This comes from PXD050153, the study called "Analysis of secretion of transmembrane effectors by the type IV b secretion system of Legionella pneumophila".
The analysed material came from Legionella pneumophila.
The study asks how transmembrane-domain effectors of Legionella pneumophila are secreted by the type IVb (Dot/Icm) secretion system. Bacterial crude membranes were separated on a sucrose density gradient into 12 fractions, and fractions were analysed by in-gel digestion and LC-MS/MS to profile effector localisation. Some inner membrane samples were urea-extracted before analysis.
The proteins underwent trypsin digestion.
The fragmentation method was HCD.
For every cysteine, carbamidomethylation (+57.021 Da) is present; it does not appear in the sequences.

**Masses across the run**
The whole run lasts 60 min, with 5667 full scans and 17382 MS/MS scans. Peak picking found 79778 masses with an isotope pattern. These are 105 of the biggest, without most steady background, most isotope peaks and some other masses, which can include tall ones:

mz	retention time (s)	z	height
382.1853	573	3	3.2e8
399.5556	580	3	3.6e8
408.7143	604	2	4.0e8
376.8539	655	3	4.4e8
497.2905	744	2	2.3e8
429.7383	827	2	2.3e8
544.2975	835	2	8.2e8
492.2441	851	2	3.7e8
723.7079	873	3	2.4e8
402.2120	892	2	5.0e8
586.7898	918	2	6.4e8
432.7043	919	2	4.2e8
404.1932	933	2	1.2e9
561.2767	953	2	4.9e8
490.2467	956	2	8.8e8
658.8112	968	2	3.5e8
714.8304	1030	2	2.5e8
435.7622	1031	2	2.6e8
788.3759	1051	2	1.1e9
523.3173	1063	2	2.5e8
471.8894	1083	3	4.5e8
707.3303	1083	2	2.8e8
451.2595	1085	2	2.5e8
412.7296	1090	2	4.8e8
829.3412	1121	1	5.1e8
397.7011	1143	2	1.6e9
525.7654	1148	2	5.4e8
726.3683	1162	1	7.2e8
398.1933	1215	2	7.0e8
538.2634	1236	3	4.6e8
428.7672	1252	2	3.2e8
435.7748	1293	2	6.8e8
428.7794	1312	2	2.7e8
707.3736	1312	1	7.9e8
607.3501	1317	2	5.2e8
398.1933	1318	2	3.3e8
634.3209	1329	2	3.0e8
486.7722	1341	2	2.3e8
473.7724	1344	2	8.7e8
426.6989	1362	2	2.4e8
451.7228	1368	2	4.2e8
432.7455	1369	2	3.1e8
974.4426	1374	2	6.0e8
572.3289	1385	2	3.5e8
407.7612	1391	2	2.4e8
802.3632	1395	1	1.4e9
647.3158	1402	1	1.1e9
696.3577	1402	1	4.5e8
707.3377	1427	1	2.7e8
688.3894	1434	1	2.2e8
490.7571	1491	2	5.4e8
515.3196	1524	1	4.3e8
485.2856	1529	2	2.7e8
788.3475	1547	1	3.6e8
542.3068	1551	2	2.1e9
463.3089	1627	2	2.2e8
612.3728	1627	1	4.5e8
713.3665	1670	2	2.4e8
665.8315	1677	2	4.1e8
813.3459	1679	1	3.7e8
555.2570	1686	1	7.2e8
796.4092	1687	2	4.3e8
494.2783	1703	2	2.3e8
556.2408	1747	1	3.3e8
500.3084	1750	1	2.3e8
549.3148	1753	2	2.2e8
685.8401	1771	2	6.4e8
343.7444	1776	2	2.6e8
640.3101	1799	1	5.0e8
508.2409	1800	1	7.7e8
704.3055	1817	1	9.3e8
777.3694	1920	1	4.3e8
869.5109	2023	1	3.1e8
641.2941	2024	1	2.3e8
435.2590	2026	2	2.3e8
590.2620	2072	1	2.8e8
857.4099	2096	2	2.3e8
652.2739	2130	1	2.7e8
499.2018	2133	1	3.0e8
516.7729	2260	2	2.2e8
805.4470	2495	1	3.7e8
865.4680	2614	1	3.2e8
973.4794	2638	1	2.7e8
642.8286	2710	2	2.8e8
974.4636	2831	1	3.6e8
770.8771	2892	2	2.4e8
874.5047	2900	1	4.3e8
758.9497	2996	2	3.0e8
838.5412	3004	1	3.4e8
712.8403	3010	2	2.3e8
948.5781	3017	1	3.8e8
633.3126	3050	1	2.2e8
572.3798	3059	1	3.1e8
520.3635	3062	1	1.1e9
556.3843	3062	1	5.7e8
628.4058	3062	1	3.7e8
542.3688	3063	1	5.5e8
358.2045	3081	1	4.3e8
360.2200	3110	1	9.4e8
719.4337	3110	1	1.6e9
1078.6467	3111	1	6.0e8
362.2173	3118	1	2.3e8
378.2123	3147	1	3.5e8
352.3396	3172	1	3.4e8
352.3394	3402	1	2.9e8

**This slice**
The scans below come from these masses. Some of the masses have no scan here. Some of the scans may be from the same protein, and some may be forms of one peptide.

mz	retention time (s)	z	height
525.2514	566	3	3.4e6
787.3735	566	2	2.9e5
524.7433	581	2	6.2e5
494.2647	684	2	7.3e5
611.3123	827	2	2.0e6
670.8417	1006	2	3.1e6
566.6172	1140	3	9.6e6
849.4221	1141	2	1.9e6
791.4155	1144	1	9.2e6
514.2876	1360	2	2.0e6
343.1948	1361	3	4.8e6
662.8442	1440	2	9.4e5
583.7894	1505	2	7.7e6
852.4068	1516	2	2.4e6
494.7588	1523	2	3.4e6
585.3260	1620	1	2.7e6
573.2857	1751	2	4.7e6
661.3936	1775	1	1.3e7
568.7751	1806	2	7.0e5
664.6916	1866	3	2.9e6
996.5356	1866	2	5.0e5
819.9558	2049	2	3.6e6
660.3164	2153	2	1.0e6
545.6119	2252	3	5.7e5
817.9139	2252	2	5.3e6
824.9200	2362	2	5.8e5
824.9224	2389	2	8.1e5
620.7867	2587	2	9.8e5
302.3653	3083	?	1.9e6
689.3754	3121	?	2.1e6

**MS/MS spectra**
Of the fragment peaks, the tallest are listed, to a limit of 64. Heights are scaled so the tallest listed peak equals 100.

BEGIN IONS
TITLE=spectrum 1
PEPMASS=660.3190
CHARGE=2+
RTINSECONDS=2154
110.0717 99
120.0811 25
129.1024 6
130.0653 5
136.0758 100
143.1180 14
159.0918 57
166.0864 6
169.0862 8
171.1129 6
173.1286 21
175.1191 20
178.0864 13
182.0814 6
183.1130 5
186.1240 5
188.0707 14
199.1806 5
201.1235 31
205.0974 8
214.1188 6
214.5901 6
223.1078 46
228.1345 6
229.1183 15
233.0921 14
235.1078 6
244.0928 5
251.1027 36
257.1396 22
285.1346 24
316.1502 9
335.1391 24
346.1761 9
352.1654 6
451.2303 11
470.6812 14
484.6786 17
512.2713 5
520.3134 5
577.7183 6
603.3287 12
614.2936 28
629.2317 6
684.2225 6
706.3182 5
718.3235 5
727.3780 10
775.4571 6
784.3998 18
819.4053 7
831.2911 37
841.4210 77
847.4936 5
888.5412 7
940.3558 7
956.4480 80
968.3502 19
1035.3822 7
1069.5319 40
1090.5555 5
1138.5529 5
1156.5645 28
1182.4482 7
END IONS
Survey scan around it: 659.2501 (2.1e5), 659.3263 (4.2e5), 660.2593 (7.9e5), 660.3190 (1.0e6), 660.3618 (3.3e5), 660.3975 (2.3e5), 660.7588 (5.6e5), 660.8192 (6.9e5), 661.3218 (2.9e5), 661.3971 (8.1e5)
Annotated peaks: y1 +R (175.1191), y3 +FE (451.2303), y4 +Y (614.2936), y5 +L (727.3780), y6 +G (784.3998), y7 +G (841.4210), y8 +D (956.4480), y9 +L (1069.5319), y10 +S (1156.5645), b2 +YS (251.1027), y10-H2O (1138.5529), b2-H2O (233.0921), b3-H2O (346.1761), a2 (223.1078), GL-CO internal (143.1180), GL internal (171.1129), SL-CO internal (173.1286), SL-H2O internal (183.1130), SL internal (201.1235), GGL internal (228.1345), LD internal (229.1183), SLD internal (316.1502), imm. F (120.0811), imm. Y (136.0758)
Matches:
1. YSLDGGLYFER: 99%
Source protein: LPS-assembly protein LptD (lptD, Q5ZYR4)

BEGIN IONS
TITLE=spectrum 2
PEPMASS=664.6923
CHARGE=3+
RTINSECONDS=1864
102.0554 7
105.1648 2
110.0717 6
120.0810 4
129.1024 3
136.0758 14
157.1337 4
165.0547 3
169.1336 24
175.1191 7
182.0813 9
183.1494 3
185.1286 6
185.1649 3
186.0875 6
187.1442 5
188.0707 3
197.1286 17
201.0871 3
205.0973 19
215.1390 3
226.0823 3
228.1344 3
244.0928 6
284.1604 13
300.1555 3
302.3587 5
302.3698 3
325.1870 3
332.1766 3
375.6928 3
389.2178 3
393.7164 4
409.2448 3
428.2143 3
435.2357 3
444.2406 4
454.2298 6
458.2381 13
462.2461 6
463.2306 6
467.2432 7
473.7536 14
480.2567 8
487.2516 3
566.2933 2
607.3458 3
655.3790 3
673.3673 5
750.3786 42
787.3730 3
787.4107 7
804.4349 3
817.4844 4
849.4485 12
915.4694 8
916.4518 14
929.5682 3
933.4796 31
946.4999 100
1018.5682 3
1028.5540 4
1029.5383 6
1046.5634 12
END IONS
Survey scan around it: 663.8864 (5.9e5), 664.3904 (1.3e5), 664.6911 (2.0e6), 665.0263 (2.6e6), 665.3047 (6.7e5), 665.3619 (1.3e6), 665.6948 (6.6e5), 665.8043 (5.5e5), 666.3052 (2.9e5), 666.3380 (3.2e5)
Annotated peaks: y1 +R (175.1191), y4 +VYE (566.2933), y5++ +P (332.1766), y6 +S (750.3786), y6++ (375.6928), y7 +V (849.4485), y8 +P (946.4999), y8++ (473.7536), b4 (480.2567), b7 +PIN (804.4349), b8 +E (933.4796), b8++ (467.2432), b9 +I (1046.5634), b3-H2O (325.1870), b4-H2O (462.2461), b4-NH3 (463.2306), b6-NH3 (673.3673), b7-NH3 (787.4107), b7-H2O++ (393.7164), b8-H2O (915.4694), b8-NH3 (916.4518), b8-H2O++ (458.2381), b9-H2O (1028.5540), b9-NH3 (1029.5383), a9 (1018.5682), PV-CO internal (169.1336), TL-CO internal (187.1442), PV internal (197.1286), TL internal (215.1390), NE-H2O internal (226.0823), IN internal (228.1344), NE internal (244.0928), PVS internal (284.1604), PINE internal (454.2298), imm. E (102.0554), imm. H (110.0717), imm. Y (136.0758)
Matches:
1. QTLHPINEIPVSPVYER: 99%
Source protein: LPS-assembly protein LptD (lptD, Q5ZYR4)

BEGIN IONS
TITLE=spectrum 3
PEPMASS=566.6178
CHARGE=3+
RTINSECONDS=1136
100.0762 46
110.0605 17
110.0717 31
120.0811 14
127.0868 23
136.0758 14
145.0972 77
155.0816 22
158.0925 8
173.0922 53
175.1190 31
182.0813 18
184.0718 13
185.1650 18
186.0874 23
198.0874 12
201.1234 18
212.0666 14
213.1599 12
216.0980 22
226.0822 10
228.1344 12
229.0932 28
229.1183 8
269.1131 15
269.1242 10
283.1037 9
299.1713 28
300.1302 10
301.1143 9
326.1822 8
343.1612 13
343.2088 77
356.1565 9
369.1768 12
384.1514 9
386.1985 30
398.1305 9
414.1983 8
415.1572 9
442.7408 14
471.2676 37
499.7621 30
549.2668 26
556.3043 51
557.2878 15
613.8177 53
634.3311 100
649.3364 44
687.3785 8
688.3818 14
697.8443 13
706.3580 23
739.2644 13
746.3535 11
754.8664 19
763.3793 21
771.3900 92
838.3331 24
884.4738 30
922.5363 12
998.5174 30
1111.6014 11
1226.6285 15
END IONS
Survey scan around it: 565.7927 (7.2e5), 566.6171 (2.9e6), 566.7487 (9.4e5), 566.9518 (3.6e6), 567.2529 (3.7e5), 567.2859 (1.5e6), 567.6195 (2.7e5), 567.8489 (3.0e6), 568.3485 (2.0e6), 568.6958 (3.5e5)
Annotated peaks: y1 +R (175.1190), y3 +PA (343.2088), y4 +Q (471.2676), y5 +Y (634.3311), y6 +H (771.3900), y6++ (386.1985), y7 +L (884.4738), y7++ (442.7408), y8 +N (998.5174), y8++ (499.7621), y9 +L (1111.6014), y9++ (556.3043), y10 +D (1226.6285), y10++ (613.8177), y11++ +A (649.3364), y12++ +N (706.3580), y13++ +N (763.3793), b2 +AT (173.0922), y1-NH3 (158.0925), y3-NH3 (326.1822), y12-NH3++ (697.8443), y13-NH3++ (754.8664), b2-H2O (155.0816), b3-H2O (269.1242), b4-NH3 (384.1514), a2 (145.0972), NA internal (186.0874), TN-H2O internal (198.0874), DL-CO internal (201.1234), TN internal (216.0980), LN internal (228.1344), NN internal (229.0932), DL internal (229.1183), NNA internal (300.1302), NAD internal (301.1143), DLN internal (343.1612), NADL internal (414.1983), NNAD internal (415.1572), imm. H (110.0717), imm. Y (136.0758)
Matches:
1. ATNNADLNLHYQPAR: 99%
Source protein: LPS-assembly protein LptD (lptD, Q5ZYR4)

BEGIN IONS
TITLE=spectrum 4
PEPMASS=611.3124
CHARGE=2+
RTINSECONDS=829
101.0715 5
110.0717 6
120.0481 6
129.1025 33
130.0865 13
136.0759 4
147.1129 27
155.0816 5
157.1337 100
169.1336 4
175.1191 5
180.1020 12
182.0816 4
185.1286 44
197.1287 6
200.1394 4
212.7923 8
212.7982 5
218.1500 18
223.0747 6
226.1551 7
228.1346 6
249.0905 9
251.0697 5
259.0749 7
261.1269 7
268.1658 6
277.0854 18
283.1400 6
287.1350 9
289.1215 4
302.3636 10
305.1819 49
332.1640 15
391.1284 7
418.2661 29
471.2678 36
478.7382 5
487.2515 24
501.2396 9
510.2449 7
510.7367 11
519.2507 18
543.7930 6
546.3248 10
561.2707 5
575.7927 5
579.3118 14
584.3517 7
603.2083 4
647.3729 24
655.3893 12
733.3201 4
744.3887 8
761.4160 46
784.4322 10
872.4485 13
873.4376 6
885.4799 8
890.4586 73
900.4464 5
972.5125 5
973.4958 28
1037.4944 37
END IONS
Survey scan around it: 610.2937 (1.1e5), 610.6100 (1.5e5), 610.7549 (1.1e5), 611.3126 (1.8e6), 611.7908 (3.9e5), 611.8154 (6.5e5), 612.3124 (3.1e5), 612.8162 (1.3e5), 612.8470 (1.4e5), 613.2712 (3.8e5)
Annotated peaks: y1 +K (147.1129), y2 +A (218.1500), y3 +S (305.1819), y4 +L (418.2661), y5 +Q (546.3248), y6 +T (647.3729), y7 +N (761.4160), y8 +E (890.4586), y9 +M[+15.9949] (1037.4944), y9++ (519.2507), y10++ +L (575.7927), b2 +AL (185.1286), b3 +M[+15.9949] (332.1640), y1-H2O (129.1025), y1-NH3 (130.0865), y2-H2O (200.1394), y7-NH3 (744.3887), y8-H2O (872.4485), y8-NH3 (873.4376), y9-CH4SO (973.4958), y9-CH4SO++ (487.2515), y9-H2O++ (510.2449), y9-NH3++ (510.7367), y10-CH4SO++ (543.7930), b3-CH4SO (268.1658), a2 (157.1337), prec-CH4SO++ (579.3118), M[+15.9949]E-CO internal (249.0905), M[+15.9949]E-H2O internal (259.0749), LM[+15.9949] internal (261.1269), M[+15.9949]E internal (277.0854), M[+15.9949]EN internal (391.1284), imm. Q (101.0715)
Matches:
1. ALM[+15.9949]ENTQLSAK: 99%
Source protein: ATP-dependent protease subunit HslV (hslV, Q5ZXU1)

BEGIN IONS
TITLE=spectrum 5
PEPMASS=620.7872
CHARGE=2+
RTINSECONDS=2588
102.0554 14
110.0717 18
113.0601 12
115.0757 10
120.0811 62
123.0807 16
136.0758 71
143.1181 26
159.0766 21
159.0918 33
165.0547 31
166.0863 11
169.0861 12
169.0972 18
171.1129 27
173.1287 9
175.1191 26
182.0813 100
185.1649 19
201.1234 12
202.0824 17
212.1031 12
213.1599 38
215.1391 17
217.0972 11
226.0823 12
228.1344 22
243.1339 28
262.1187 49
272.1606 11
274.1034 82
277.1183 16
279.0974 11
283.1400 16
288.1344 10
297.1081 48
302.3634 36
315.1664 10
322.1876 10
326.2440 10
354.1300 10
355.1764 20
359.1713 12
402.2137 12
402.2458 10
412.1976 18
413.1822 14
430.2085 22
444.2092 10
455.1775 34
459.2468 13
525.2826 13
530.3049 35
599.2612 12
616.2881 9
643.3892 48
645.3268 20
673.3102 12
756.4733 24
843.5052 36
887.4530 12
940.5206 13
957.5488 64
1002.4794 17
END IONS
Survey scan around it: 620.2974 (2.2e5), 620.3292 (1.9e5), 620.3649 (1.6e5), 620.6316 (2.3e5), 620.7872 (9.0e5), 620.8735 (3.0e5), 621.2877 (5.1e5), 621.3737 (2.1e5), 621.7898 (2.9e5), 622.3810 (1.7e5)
Annotated peaks: y1 +Y (182.0813), y2 +D (297.1081), y3 +G (354.1300), y4 +T (455.1775), b2 +FN (262.1187), b3 +P (359.1713), b4 +A (430.2085), b5 +W (616.2881), b6 +G (673.3102), y2-H2O (279.0974), b4-H2O (412.1976), b4-NH3 (413.1822), b5-NH3 (599.2612), a4 (402.2137), GIT internal (272.1606), TGD internal (274.1034), NPA internal (283.1400), PAW internal (355.1764), PAWGI internal (525.2826), imm. F (120.0811), imm. Y (136.0758), imm. W (159.0918)
Matches:
1. FNPAWGITGDY: 99%
Source protein: LPS-assembly protein LptD (lptD, Q5ZYR4)

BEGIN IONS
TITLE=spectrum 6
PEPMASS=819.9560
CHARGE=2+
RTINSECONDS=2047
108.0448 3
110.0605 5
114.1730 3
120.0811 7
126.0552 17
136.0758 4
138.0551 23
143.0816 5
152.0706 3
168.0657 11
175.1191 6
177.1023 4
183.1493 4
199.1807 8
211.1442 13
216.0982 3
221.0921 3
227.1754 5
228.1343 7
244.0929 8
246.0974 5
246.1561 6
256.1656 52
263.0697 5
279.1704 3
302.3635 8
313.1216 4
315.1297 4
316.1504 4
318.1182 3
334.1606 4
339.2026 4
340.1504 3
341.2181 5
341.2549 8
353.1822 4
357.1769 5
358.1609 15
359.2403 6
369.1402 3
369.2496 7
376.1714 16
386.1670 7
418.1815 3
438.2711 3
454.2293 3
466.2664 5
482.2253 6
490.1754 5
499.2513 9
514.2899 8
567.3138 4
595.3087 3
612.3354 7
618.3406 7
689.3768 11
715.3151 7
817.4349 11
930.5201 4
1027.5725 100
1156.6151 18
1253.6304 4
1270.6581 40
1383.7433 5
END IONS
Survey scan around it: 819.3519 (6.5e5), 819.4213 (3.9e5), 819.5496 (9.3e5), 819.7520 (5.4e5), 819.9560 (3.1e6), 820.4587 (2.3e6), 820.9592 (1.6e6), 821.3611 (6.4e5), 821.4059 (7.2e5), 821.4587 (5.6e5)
Annotated peaks: y1 +R (175.1191), y2 +A (246.1561), y3 +I (359.2403), y5 +CV (618.3406), y6 +A (689.3768), y7 +Q (817.4349), y8 +I (930.5201), y9 +P (1027.5725), y9++ (514.2899), y10 +E (1156.6151), y11 +N (1270.6581), y12 +I (1383.7433), b2 +AA (143.0816), b3 +L (256.1656), b4 +I (369.2496), b6 +NE (612.3354), y11-NH3 (1253.6304), b5-NH3 (466.2664), b6-NH3 (595.3087), a4 (341.2549), PI-CO internal (183.1493), LI-CO internal (199.1807), PI internal (211.1442), NE-CO internal (216.0982), LI internal (227.1754), IN internal (228.1343), NE internal (244.0929), PIQ internal (339.2026), LIN internal (341.2181), INE internal (357.1769), INEP internal (454.2293)
Matches:
1. AALINEPIQACVIAR: 99%
Source protein: LPS-assembly protein LptD (lptD, Q5ZYR4)

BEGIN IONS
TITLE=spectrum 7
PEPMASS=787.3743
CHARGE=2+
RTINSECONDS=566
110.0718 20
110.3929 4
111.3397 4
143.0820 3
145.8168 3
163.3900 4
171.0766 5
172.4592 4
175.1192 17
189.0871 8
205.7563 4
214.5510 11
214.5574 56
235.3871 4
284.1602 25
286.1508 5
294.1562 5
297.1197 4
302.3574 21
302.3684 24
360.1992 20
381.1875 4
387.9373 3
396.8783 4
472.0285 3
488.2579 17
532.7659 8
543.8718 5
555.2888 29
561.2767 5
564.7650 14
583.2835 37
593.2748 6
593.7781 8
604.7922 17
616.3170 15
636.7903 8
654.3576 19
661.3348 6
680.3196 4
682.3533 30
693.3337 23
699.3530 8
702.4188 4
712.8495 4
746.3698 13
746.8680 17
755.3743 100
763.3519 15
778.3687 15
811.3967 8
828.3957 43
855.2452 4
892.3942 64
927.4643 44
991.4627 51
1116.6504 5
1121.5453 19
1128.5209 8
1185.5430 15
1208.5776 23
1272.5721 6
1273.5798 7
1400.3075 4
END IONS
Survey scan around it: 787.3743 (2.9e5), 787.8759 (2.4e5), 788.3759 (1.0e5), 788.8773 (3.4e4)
Annotated peaks: y1 +R (175.1192), y3 +GQ (360.1992), y4 +Q (488.2579), y5 +Q (616.3170), y6 +M[+15.9949] (763.3519), y7 +E (892.3942), y8 +V (991.4627), y9 +H (1128.5209), y9++ (564.7650), y10 +G (1185.5430), y10++ (593.2748), y11 +S (1272.5721), y11++ (636.7903), y12++ +L (693.3337), b2 +ST (189.0871), b6 (583.2835), b7 +V (682.3533), b8 +E (811.3967), y2-NH3 (286.1508), y6-CH4SO (699.3530), y7-CH4SO (828.3957), y8-CH4SO (927.4643), y9-CH4SO++ (532.7659), y10-CH4SO (1121.5453), y10-CH4SO++ (561.2767), y11-CH4SO (1208.5776), y11-CH4SO++ (604.7922), y12-CH4SO++ (661.3348), b2-H2O (171.0766), b3-H2O (284.1602), a6 (555.2888), a7 (654.3576), prec-CH4SO++ (755.3743), prec-H2O++ (778.3687), GHV internal (294.1562), SGHV internal (381.1875), imm. H (110.0718), y10++ M+1 (593.7781), y11 M+1 (1273.5798)
Matches:
1. STLSGHVEM[+15.9949]QQGQR: 99%
Source protein: LPS-assembly protein LptD (lptD, Q5ZYR4)

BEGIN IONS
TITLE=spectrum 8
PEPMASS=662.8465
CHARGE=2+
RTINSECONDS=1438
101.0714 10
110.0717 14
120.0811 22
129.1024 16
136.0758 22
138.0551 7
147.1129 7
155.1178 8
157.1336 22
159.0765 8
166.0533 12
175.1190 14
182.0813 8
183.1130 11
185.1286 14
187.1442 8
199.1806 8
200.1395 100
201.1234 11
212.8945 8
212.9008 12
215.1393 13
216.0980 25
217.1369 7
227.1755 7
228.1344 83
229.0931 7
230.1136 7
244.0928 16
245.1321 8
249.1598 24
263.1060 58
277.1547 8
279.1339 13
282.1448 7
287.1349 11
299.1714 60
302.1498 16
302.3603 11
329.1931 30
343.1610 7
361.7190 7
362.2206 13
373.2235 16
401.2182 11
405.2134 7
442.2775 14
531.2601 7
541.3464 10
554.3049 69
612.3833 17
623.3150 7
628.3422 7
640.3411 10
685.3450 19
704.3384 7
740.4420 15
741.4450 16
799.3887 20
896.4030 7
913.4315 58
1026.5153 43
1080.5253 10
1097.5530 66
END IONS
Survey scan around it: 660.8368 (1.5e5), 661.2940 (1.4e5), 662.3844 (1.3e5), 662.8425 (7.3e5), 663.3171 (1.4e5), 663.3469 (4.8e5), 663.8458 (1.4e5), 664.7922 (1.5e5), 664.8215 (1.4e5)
Annotated peaks: y1 +R (175.1190), y3 +GP (329.1931), y5 +PQ (554.3049), y6 +M (685.3450), y7 +N (799.3887), y8 +N (913.4315), y9 +L (1026.5153), y10 +A (1097.5530), b2 +NI (228.1344), b3 +A (299.1714), b6 +LNN (640.3411), y8-NH3 (896.4030), y10-NH3 (1080.5253), b3-NH3 (282.1448), b6-NH3 (623.3150), a2 (200.1395), IA-CO internal (157.1336), IA internal (185.1286), NN internal (229.0931), imm. Q (101.0714)
Matches:
1. NIALNNMPQGPR: 99%
Source protein: LPS-assembly protein LptD (lptD, Q5ZYR4)

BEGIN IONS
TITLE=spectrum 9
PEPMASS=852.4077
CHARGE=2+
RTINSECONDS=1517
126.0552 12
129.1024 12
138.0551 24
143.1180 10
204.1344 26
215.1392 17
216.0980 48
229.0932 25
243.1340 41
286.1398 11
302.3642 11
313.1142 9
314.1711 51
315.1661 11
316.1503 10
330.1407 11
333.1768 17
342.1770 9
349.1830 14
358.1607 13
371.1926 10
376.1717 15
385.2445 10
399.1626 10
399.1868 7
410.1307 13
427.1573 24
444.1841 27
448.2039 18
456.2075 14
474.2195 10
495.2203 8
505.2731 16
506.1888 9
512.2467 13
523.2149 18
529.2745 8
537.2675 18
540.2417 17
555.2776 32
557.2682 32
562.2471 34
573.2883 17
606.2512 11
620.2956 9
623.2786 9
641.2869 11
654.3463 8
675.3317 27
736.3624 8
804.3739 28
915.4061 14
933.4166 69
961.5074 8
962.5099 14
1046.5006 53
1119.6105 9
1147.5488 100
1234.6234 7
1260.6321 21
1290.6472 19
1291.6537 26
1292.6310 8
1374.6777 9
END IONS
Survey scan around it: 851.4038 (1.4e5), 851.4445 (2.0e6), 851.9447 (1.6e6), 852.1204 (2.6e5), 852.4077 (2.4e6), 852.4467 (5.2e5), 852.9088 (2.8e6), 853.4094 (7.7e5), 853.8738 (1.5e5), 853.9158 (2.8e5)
Annotated peaks: y2 +GK (204.1344), y3 +E (333.1768), y4 +D (448.2039), y5 +N (562.2471), y6 +L (675.3317), y7 +E (804.3739), y8 +E (933.4166), y9 +I (1046.5006), y10 +T (1147.5488), y11 +L (1260.6321), y12 +N (1374.6777), b2 +TN (216.0980), b3 +N (330.1407), b4 +N (444.1841), b5 +L (557.2682), y1-H2O (129.1024), y3-H2O (315.1661), y3-NH3 (316.1503), y8-H2O (915.4061), b3-NH3 (313.1142), b4-NH3 (427.1573), b5-NH3 (540.2417), b6-NH3 (641.2869), a5 (529.2745), LT internal (215.1392), NN internal (229.0932), IE internal (243.1340), NNL internal (342.1770)
Matches:
1. TNNNLTIEELNDEGK: 99%
Source protein: ATP-dependent protease subunit HslV (hslV, Q5ZXU1)

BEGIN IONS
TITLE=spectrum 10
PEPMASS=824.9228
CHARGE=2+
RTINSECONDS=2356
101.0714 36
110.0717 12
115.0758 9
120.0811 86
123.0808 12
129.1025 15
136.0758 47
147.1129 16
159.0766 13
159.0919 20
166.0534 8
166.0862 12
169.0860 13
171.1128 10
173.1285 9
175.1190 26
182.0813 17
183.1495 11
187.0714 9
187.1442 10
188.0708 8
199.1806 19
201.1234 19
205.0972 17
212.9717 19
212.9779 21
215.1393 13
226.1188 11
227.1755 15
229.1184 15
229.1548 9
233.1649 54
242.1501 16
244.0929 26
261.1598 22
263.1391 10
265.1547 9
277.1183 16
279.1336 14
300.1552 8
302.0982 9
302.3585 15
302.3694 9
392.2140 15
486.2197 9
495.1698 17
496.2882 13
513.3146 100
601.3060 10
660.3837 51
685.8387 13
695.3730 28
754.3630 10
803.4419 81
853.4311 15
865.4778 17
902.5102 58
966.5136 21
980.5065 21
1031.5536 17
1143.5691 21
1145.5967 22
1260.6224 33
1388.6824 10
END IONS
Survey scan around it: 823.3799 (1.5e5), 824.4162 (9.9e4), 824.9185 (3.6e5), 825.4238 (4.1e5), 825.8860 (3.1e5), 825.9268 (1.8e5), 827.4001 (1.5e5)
Annotated peaks: y1 +R (175.1190), y4 +PQI (513.3146), y5 +F (660.3837), y6 +E[+14.0157] (803.4419), y7 +V (902.5102), y8 +E (1031.5536), y9 +N (1145.5967), y10 +D (1260.6224), y11 +Q (1388.6824), b2 +FL (261.1598), y4-NH3 (496.2882), y11-H2O++ (685.8387), a2 (233.1649), EV-CO internal (201.1234), PQ internal (226.1188), EV internal (229.1184), LQ internal (242.1501), QD internal (244.0929), NEVE[+14.0157] internal (486.2197), imm. Q (101.0714), imm. F (120.0811)
Matches:
1. FLQDNEVE[+14.0157]FPQIR: 90%
Source protein: LPS-assembly protein LptD (lptD, Q5ZYR4)

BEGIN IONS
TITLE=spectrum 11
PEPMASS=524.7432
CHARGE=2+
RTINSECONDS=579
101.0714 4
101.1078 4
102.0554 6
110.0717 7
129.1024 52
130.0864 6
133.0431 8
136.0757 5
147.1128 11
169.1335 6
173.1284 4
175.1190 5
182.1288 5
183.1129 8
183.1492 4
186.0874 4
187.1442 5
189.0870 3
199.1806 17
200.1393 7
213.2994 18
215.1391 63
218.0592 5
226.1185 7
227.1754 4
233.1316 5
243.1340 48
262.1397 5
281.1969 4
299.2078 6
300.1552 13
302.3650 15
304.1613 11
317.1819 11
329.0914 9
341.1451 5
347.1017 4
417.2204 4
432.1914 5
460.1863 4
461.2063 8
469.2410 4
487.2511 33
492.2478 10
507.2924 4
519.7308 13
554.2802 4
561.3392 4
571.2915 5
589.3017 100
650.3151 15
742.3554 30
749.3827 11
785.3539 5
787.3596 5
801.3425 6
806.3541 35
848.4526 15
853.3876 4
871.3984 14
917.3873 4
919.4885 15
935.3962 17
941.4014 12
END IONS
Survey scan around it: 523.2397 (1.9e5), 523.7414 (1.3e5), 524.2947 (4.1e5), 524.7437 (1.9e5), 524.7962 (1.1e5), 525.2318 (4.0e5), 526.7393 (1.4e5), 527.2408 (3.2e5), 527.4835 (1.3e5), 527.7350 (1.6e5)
Annotated peaks: y1 +K (147.1128), y4 +PTM[+15.9949] (492.2478), y5 +P (589.3017), y7 +GC (806.3541), y8 +E (935.3962), b2 +IE (243.1340), b3 +G (300.1552), b4 +C (460.1863), y1-H2O (129.1024), y1-NH3 (130.0864), y5-H2O (571.2915), y7-CH4SO (742.3554), y8-CH4SO (871.3984), y8-H2O (917.3873), a2 (215.1391), a4 (432.1914), EGC-H2O internal (329.0914), EGC internal (347.1017), imm. K (101.1078), imm. E (102.0554), imm. C(cam) (133.0431)
Matches:
1. IEGCPPTM[+15.9949]K: 99%
Source protein: beta-N-acetylhexosaminidase (JBK99_10170, A0AAN5TBB9)

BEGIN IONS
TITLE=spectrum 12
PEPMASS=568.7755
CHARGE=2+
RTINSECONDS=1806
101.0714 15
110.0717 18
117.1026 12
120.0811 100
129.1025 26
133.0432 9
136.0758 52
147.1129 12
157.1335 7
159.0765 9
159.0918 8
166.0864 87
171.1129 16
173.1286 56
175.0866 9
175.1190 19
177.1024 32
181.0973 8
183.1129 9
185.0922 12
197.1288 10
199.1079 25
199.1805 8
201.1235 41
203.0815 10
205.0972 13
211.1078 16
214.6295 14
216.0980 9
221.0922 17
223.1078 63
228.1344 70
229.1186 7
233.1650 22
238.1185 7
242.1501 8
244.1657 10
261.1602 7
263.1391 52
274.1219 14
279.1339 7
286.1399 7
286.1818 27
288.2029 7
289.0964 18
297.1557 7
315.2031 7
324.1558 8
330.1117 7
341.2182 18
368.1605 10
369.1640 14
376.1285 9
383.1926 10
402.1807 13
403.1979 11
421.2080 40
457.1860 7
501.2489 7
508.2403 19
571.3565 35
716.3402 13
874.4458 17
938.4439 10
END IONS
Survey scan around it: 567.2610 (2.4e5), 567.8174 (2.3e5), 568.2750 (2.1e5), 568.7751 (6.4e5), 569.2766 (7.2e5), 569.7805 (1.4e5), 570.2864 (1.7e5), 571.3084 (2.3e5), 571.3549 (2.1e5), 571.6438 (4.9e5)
Annotated peaks: y1 +F (166.0864), y2 +G (223.1078), y3 +T (324.1558), y4 +P (421.2080), y5 +S (508.2403), b2 +VQ (228.1344), b3 +L (341.2182), b4 +C (501.2489), b6 +QS (716.3402), y2-H2O (205.0972), y4-H2O (403.1979), b2-NH3 (211.1078), SPT internal (286.1399), CQS internal (376.1285), QLC internal (402.1807), imm. Q (101.0714), imm. F (120.0811), imm. C(cam) (133.0432)
Matches:
1. VQLCQSPTGF: 99%
Source protein: LPS-assembly protein LptD (lptD, Q5ZYR4)

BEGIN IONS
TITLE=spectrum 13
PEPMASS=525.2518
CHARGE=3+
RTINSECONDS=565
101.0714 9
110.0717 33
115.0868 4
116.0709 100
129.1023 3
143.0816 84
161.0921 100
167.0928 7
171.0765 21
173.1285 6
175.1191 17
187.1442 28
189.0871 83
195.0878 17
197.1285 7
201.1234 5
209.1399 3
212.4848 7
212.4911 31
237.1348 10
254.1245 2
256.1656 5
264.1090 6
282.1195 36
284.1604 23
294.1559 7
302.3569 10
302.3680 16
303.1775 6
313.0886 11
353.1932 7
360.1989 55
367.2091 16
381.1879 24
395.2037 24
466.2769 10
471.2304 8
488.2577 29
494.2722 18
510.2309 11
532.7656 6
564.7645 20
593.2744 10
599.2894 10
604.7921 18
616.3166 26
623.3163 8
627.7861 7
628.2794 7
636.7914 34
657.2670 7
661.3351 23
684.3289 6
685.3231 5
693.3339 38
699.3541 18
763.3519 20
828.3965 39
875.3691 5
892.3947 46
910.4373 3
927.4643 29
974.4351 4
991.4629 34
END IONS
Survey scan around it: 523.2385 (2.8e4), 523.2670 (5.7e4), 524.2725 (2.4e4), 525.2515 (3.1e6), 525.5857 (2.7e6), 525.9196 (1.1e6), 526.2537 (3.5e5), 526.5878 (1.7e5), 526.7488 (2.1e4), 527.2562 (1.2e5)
The same neutral mass as scan 7, at another charge and at about the same time. Recurring here: scan 7's y5, y6, y7, y8, y9++, y10++, y11++ and y12++.
Annotated peaks: y1 +R (175.1191), y2 +Q (303.1775), y3 +G (360.1989), y4 +Q (488.2577), y5 +Q (616.3166), y6 +M[+15.9949] (763.3519), y7 +E (892.3947), y8 +V (991.4629), y9++ +H (564.7645), y10++ +G (593.2744), y11++ +S (636.7914), y12++ +L (693.3339), b2 +ST (189.0871), y4-NH3 (471.2304), y5-NH3 (599.2894), y6-CH4SO (699.3541), y7-CH4SO (828.3965), y7-NH3 (875.3691), y8-CH4SO (927.4643), y8-NH3 (974.4351), y9-CH4SO++ (532.7656), y11-CH4SO++ (604.7921), y11-NH3++ (628.2794), y12-CH4SO++ (661.3351), y12-H2O++ (684.3289), b2-H2O (171.0765), b3-H2O (284.1604), a2 (161.0921), GH-CO internal (167.0928), LS-CO internal (173.1285), GH internal (195.0878), LS internal (201.1234), HV-CO internal (209.1399), HV internal (237.1348), SGH-H2O internal (264.1090), SGH internal (282.1195), GHV internal (294.1559), SGHV internal (381.1879), LSGH internal (395.2037), imm. Q (101.0714), imm. H (110.0717)
Matches:
1. STLSGHVEM[+15.9949]QQGQR: 99%
Source protein: LPS-assembly protein LptD (lptD, Q5ZYR4)

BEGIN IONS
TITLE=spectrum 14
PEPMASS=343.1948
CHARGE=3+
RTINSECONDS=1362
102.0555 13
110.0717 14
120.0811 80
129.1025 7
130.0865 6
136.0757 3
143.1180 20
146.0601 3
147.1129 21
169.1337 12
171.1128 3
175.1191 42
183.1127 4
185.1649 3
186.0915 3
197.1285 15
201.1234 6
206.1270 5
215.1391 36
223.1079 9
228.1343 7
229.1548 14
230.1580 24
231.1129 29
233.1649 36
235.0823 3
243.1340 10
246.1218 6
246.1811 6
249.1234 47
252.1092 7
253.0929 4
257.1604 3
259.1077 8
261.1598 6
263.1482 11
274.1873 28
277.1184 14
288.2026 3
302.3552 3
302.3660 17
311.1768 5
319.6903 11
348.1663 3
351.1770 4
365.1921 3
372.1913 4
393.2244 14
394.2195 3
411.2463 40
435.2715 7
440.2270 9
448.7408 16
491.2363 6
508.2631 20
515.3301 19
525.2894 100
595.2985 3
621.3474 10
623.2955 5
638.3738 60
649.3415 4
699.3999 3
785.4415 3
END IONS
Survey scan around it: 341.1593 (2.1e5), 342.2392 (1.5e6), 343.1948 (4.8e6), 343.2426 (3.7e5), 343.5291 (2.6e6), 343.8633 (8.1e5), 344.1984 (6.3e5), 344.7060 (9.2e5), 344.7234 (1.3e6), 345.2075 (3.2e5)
Annotated peaks: y1 +R (175.1191), y2 +V (274.1873), y3 +H (411.2463), y3++ (206.1270), y4 +N (525.2894), y4++ (263.1482), y5 +L (638.3738), y5++ (319.6903), y6 +F (785.4415), y6++ (393.2244), b2 +IE (243.1340), y2-NH3 (257.1604), y3-NH3 (394.2195), y4-NH3 (508.2631), y5-NH3 (621.3474), y5-NH3++ (311.1768), y7-H2O++ (448.7408), b3-H2O (372.1913), a2 (215.1391), LN internal (228.1343), FL-CO internal (233.1649), EF-CO internal (249.1234), NH internal (252.1092), EF-H2O internal (259.1077), FL internal (261.1598), EF internal (277.1184), NHV internal (351.1770), LNH internal (365.1921), imm. E (102.0555), imm. H (110.0717), imm. F (120.0811)
Matches:
1. IEFLNHVR: 99%
Source protein: LPS-assembly protein LptD (lptD, Q5ZYR4)

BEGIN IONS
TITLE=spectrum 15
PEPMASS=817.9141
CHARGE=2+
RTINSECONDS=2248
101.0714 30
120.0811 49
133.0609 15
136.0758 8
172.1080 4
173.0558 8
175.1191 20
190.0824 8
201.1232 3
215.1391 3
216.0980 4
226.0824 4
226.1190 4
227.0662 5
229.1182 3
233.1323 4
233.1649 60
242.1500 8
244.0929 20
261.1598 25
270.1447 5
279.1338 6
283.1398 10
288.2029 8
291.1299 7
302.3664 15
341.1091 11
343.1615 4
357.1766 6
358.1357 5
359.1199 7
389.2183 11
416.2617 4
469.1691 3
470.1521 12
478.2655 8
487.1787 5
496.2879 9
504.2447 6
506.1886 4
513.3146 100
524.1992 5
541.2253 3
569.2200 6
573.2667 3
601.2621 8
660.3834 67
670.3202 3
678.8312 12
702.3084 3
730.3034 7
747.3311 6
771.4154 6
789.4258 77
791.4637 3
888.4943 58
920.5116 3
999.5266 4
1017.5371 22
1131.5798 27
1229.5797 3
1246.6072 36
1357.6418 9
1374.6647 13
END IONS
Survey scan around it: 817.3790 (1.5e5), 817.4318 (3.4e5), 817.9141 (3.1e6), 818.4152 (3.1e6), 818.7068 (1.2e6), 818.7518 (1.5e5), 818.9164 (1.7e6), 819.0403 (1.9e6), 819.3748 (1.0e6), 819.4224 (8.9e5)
Against scan 10, this peptide measures about 14.02 Da lighter. Shared peaks include scan 10's b2, y1, y4 and y5. Moved by the same mass: that scan's y6 to 789.4258, y7 to 888.4943, y8 to 1017.5371, y9 to 1131.5798, y10 to 1246.6072.
Annotated peaks: y1 +R (175.1191), y2 +I (288.2029), y3 +Q (416.2617), y4 +P (513.3146), y5 +F (660.3834), y6 +E (789.4258), y7 +V (888.4943), y8 +E (1017.5371), y9 +N (1131.5798), y10 +D (1246.6072), y11 +Q (1374.6647), b2 +FL (261.1598), b3 +Q (389.2183), b4 +D (504.2447), b6 +NE (747.3311), y4-NH3 (496.2879), y6-H2O (771.4154), y8-H2O (999.5266), y10-NH3 (1229.5797), y11-NH3 (1357.6418), y11-H2O++ (678.8312), b5-NH3 (601.2621), b6-NH3 (730.3034), a2 (233.1649), EV-CO internal (201.1232), QD-CO internal (216.0980), PQ internal (226.1190), EV internal (229.1182), LQ internal (242.1500), QD internal (244.0929), DNE-H2O internal (341.1091), NEV internal (343.1615), LQD internal (357.1766), QDN internal (358.1357), DNE internal (359.1199), QDNE internal (487.1787), imm. Q (101.0714), imm. F (120.0811)
Matches:
1. FLQDNEVEFPQIR: 99%
Source protein: LPS-assembly protein LptD (lptD, Q5ZYR4)

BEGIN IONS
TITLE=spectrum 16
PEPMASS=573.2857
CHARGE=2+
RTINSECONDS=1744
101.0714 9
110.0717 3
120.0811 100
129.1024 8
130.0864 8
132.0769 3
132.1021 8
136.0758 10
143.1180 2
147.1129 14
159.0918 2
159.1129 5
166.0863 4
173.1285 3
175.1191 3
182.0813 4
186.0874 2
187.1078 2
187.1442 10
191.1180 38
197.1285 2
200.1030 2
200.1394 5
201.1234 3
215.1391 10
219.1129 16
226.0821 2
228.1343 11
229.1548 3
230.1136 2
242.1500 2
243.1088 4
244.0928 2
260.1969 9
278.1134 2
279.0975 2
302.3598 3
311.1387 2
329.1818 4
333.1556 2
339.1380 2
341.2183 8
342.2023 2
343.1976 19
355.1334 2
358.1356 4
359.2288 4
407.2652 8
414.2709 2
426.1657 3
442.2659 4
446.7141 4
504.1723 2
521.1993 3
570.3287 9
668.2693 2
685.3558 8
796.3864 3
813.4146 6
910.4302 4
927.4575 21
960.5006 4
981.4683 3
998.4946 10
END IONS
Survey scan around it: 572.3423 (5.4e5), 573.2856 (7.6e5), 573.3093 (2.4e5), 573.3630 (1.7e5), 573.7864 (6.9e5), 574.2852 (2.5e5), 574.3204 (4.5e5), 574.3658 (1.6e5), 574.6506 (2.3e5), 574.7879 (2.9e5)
Annotated peaks: y1 +K (147.1129), y2 +L (260.1969), y3 +F (407.2652), y4 +Y (570.3287), y5 +D (685.3558), y6 +Q (813.4146), y7 +N (927.4575), y8 +A (998.4946), b2 +FA (219.1129), b3 +N (333.1556), y1-H2O (129.1024), y1-NH3 (130.0864), y6-NH3 (796.3864), y7-NH3 (910.4302), y8-NH3 (981.4683), a2 (191.1180), AN internal (186.0874), NQ internal (243.1088), QD internal (244.0928), DY internal (279.0975), YF internal (311.1387), NQD internal (358.1356), DYF internal (426.1657), NQDY internal (521.1993), imm. Q (101.0714), imm. F (120.0811), imm. Y (136.0758)
Matches:
1. FANQDYFLK: 99%
Source protein: LPS-assembly protein LptD (lptD, Q5ZYR4)

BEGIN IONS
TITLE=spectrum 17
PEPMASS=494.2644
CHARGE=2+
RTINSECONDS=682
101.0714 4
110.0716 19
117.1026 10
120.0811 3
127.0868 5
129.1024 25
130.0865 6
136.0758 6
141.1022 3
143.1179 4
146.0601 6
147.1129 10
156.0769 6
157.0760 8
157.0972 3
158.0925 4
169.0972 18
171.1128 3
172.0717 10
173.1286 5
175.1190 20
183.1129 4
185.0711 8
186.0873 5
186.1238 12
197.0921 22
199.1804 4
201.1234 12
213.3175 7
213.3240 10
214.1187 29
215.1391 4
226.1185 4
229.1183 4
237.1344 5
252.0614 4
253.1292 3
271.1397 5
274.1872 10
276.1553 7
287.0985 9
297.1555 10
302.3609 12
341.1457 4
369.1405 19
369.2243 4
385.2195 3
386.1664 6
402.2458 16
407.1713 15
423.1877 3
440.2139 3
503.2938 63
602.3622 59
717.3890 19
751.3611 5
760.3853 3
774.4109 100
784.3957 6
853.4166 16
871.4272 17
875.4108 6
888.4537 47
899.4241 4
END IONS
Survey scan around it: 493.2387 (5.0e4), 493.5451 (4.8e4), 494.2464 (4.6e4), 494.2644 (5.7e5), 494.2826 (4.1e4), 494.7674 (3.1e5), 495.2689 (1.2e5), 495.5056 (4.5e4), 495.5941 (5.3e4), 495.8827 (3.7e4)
Annotated peaks: y1 +R (175.1190), y2 +V (274.1872), y3 +Q (402.2458), y4 +T (503.2938), y5 +V (602.3622), y6 +D (717.3890), y7 +G (774.4109), y8 +N (888.4537), b2 +VN (214.1187), b3 +G (271.1397), b4 +D (386.1664), y1-NH3 (158.0925), y3-NH3 (385.2195), y8-NH3 (871.4272), b2-NH3 (197.0921), b3-H2O (253.1292), b4-NH3 (369.1405), a2 (186.1238), NG internal (172.0717), VT-CO internal (173.1286), VT-H2O internal (183.1129), VT internal (201.1234), NGD internal (287.0985), imm. Q (101.0714)
Matches:
1. VNGDVTQVR: 99%
Source protein: LPS-assembly protein LptD (lptD, Q5ZYR4)

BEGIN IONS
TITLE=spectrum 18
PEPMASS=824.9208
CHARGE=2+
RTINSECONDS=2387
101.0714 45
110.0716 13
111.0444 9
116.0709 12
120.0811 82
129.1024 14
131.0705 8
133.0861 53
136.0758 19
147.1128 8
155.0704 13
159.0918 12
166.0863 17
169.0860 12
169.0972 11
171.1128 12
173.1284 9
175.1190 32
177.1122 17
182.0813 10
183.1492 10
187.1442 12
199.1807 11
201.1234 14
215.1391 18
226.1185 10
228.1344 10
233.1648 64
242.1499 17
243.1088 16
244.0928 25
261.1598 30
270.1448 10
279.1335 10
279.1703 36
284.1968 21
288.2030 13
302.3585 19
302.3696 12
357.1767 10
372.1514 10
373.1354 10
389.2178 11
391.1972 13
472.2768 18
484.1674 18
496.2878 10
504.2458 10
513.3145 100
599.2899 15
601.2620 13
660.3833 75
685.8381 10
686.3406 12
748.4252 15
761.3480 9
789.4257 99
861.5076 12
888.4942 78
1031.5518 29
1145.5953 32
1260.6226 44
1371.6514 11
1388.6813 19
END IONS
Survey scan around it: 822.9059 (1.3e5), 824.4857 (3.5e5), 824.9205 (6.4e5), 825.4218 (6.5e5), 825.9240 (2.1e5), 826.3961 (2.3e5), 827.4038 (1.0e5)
Same precursor as scan 10. A modification may sit on another residue here, which would move the fragments between the two sites. The peaks in common include scan 10's b2, y1, y4, y5, y8, y9, y10 and y11.
Annotated peaks: y1 +R (175.1190), y2 +I (288.2030), y4 +PQ (513.3145), y5 +F (660.3833), y6 +E (789.4257), y7 +V (888.4942), y8 +E[+14.0157] (1031.5518), y9 +N (1145.5953), y10 +D (1260.6226), y11 +Q (1388.6813), b2 +FL (261.1598), b3 +Q (389.2178), b4 +D (504.2458), b6 +NE[+14.0157] (761.3480), y4-NH3 (496.2878), y11-NH3 (1371.6514), y11-H2O++ (685.8381), b5-NH3 (601.2620), a2 (233.1648), PQ internal (226.1185), LQ internal (242.1499), QD internal (244.0928), LQD internal (357.1767), DNE[+14.0157] internal (373.1354), imm. Q (101.0714), imm. F (120.0811), y11-H2O++ M+1 (686.3406)
Matches:
1. FLQDNE[+14.0157]VEFPQIR: 90%
Source protein: LPS-assembly protein LptD (lptD, Q5ZYR4)

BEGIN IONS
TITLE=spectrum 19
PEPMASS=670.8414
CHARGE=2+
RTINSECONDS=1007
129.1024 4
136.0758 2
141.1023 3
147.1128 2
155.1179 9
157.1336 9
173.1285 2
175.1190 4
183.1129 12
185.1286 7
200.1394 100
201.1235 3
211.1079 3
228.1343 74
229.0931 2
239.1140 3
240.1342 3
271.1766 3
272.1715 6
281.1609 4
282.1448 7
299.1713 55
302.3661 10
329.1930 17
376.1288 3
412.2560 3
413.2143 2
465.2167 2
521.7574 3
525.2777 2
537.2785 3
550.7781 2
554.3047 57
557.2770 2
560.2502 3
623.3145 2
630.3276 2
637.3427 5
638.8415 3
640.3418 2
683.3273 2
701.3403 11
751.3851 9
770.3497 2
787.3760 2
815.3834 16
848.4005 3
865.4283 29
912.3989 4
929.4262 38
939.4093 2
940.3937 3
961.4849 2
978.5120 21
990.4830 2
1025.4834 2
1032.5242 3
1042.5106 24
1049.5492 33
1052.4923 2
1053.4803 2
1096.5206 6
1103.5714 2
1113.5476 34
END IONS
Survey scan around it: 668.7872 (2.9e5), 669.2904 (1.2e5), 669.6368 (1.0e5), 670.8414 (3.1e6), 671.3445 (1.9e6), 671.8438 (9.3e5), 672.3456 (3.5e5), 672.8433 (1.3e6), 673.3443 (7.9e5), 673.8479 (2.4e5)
Against scan 8, the neutral mass is about 15.99 Da heavier. The peaks in common include scan 8's b2, b3, b6, y1, y3 and y5. Moved by the same mass: that scan's y6 to 701.3403, y7 to 815.3834, y8 to 929.4262, y9 to 1042.5106, y10 to 1113.5476.
Annotated peaks: y1 +R (175.1190), y2 +P (272.1715), y3 +G (329.1930), y5 +PQ (554.3047), y6 +M[+15.9949] (701.3403), y7 +N (815.3834), y8 +N (929.4262), y8++ (465.2167), y9 +L (1042.5106), y9++ (521.7574), y10 +A (1113.5476), y10++ (557.2770), b2 +NI (228.1343), b3 +A (299.1713), b4 +L (412.2560), b6 +NN (640.3418), b7 +M[+15.9949] (787.3760), y5-NH3 (537.2785), y6-CH4SO (637.3427), y7-CH4SO (751.3851), y8-CH4SO (865.4283), y8-NH3 (912.3989), y9-CH4SO (978.5120), y9-NH3 (1025.4834), y10-CH4SO (1049.5492), y10-NH3 (1096.5206), y10-CH4SO++ (525.2777), b2-NH3 (211.1079), b3-H2O (281.1609), b3-NH3 (282.1448), b6-NH3 (623.3145), b7-NH3 (770.3497), b10-NH3 (1052.4923), a2 (200.1394), a3 (271.1766), prec-CH4SO++ (638.8415), IA-CO internal (157.1336), IA internal (185.1286), NN internal (229.0931), NNM[+15.9949] internal (376.1288), ALNN internal (413.2143)
Matches:
1. NIALNNM[+15.9949]PQGPR: 99%
Source protein: LPS-assembly protein LptD (lptD, Q5ZYR4)

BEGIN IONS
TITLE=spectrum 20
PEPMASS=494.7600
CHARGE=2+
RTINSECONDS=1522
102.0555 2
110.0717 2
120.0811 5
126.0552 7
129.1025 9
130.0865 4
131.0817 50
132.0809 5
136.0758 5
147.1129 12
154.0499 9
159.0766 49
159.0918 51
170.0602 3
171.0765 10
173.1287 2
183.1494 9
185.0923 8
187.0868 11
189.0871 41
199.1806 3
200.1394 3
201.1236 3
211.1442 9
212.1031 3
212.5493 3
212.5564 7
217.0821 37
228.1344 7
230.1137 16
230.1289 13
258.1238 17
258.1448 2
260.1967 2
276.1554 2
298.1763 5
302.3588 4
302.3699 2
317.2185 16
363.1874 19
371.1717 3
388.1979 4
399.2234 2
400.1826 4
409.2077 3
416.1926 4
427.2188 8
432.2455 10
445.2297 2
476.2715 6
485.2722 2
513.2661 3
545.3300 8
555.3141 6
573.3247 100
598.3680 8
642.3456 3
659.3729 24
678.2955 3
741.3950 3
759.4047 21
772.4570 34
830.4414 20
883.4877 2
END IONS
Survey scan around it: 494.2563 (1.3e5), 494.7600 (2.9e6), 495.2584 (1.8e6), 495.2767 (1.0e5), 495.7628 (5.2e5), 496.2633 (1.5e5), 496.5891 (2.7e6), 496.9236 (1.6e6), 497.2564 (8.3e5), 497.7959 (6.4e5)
Annotated peaks: y1 +K (147.1129), y2 +E (276.1554), y3 +S (363.1874), y4 +L (476.2715), y5 +P (573.3247), y6 +W (759.4047), y7 +A (830.4414), b2 +SA (159.0766), b3 +A (230.1137), b4 +W (416.1926), y1-H2O (129.1025), y1-NH3 (130.0865), y2-H2O (258.1448), y4-NH3++ (230.1289), y5-H2O (555.3141), y6-H2O (741.3950), b3-H2O (212.1031), a2 (131.0817), a4 (388.1979), LS-CO internal (173.1287), PL-CO internal (183.1494), SE-CO internal (189.0871), LS internal (201.1236), PL internal (211.1442), SE internal (217.0821), AW internal (258.1238), PLS internal (298.1763), PLSE internal (427.2188), imm. E (102.0555), imm. W (159.0918)
Matches:
1. SAAWPLSEK: 99%
Source protein: LPS-assembly protein LptD (lptD, Q5ZYR4)

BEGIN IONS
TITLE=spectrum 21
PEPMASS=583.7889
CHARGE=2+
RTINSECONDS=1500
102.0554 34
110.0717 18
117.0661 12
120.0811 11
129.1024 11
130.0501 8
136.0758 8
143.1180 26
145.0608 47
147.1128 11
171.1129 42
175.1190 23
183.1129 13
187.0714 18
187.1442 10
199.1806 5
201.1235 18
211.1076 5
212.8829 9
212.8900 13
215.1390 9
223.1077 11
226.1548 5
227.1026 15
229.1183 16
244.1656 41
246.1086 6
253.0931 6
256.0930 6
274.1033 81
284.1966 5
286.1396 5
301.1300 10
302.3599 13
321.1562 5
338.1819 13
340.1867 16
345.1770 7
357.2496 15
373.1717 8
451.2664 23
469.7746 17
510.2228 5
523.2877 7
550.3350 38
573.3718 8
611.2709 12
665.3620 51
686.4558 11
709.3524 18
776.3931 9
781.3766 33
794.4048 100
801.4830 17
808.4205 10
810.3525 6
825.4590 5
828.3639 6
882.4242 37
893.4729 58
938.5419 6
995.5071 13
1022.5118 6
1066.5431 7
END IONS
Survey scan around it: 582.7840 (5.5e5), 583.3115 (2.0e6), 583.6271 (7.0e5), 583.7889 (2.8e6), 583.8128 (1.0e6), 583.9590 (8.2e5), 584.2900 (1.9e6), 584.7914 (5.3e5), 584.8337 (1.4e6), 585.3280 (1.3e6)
Annotated peaks: y1 +R (175.1190), y2 +Y (338.1819), y3 +L (451.2664), y4 +V (550.3350), y5 +D (665.3620), y6 +E (794.4048), y7 +V (893.4729), y8 +E (1022.5118), b2 +SG (145.0608), b3 +E (274.1033), b4 +V (373.1717), y2-NH3 (321.1562), y6-H2O (776.3931), b3-H2O (256.0930), a2 (117.0661), a3 (246.1086), a4 (345.1770), GE internal (187.0714), EV-CO internal (201.1235), EV-H2O internal (211.1076), EV internal (229.1183), GEV internal (286.1396), imm. E (102.0554), imm. Y (136.0758)
Matches:
1. SGEVEDVLYR: 99%
Source protein: LPS-assembly protein LptD (lptD, Q5ZYR4)

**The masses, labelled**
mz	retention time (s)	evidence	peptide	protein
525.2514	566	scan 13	STLSGHVEM[+15.9949]QQGQR	lptD
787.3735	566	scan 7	STLSGHVEM[+15.9949]QQGQR	lptD
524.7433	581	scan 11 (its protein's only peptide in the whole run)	IEGCPPTM[+15.9949]K	beta-N-acetylhexosaminidase (A0AAN5TBB9) (rests on one peptide)
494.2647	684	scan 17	VNGDVTQVR	lptD
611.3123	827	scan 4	ALM[+15.9949]ENTQLSAK	hslV
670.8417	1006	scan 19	NIALNNM[+15.9949]PQGPR	lptD
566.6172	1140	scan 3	ATNNADLNLHYQPAR	lptD
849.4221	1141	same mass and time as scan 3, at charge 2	ATNNADLNLHYQPAR	lptD
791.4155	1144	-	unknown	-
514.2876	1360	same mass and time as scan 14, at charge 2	IEFLNHVR	lptD
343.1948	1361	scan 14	IEFLNHVR	lptD
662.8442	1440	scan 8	NIALNNMPQGPR	lptD
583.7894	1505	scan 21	SGEVEDVLYR	lptD
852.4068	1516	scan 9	TNNNLTIEELNDEGK	hslV
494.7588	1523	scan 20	SAAWPLSEK	lptD
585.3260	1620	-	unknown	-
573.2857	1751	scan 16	FANQDYFLK	lptD
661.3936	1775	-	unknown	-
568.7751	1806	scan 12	VQLCQSPTGF	lptD
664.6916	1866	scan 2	QTLHPINEIPVSPVYER	lptD
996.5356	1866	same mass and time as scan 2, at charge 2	QTLHPINEIPVSPVYER	lptD
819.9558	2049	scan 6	AALINEPIQACVIAR	lptD
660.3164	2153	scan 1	YSLDGGLYFER	lptD
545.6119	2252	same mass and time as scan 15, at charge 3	FLQDNEVEFPQIR	lptD
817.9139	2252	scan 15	FLQDNEVEFPQIR	lptD
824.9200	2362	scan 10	FLQDNEVE[+14.0157]FPQIR	lptD
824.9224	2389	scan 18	FLQDNE[+14.0157]VEFPQIR	lptD
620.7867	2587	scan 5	FNPAWGITGDY	lptD
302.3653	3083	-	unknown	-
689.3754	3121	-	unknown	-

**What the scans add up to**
- Scans 1, 2, 3, 5, 6, 7, 8, 10, 12, 13, 14, 15, 16, 17, 18, 19, 20 and 21: 14 peptides of LPS-assembly protein LptD (lptD, Q5ZYR4). These scans cover residues 22-36, 96-109, 130-137, 158-167, 189-197, 331-343, 417-433, 469-480, 531-541, 637-646, 674-684, 692-706, 718-726 and 741-749 of its 839 residues.
- Scans 4 and 9: 2 peptides of ATP-dependent protease subunit HslV (hslV, Q5ZXU1). These scans cover residues 141-151 and 168-182 of its 182 residues.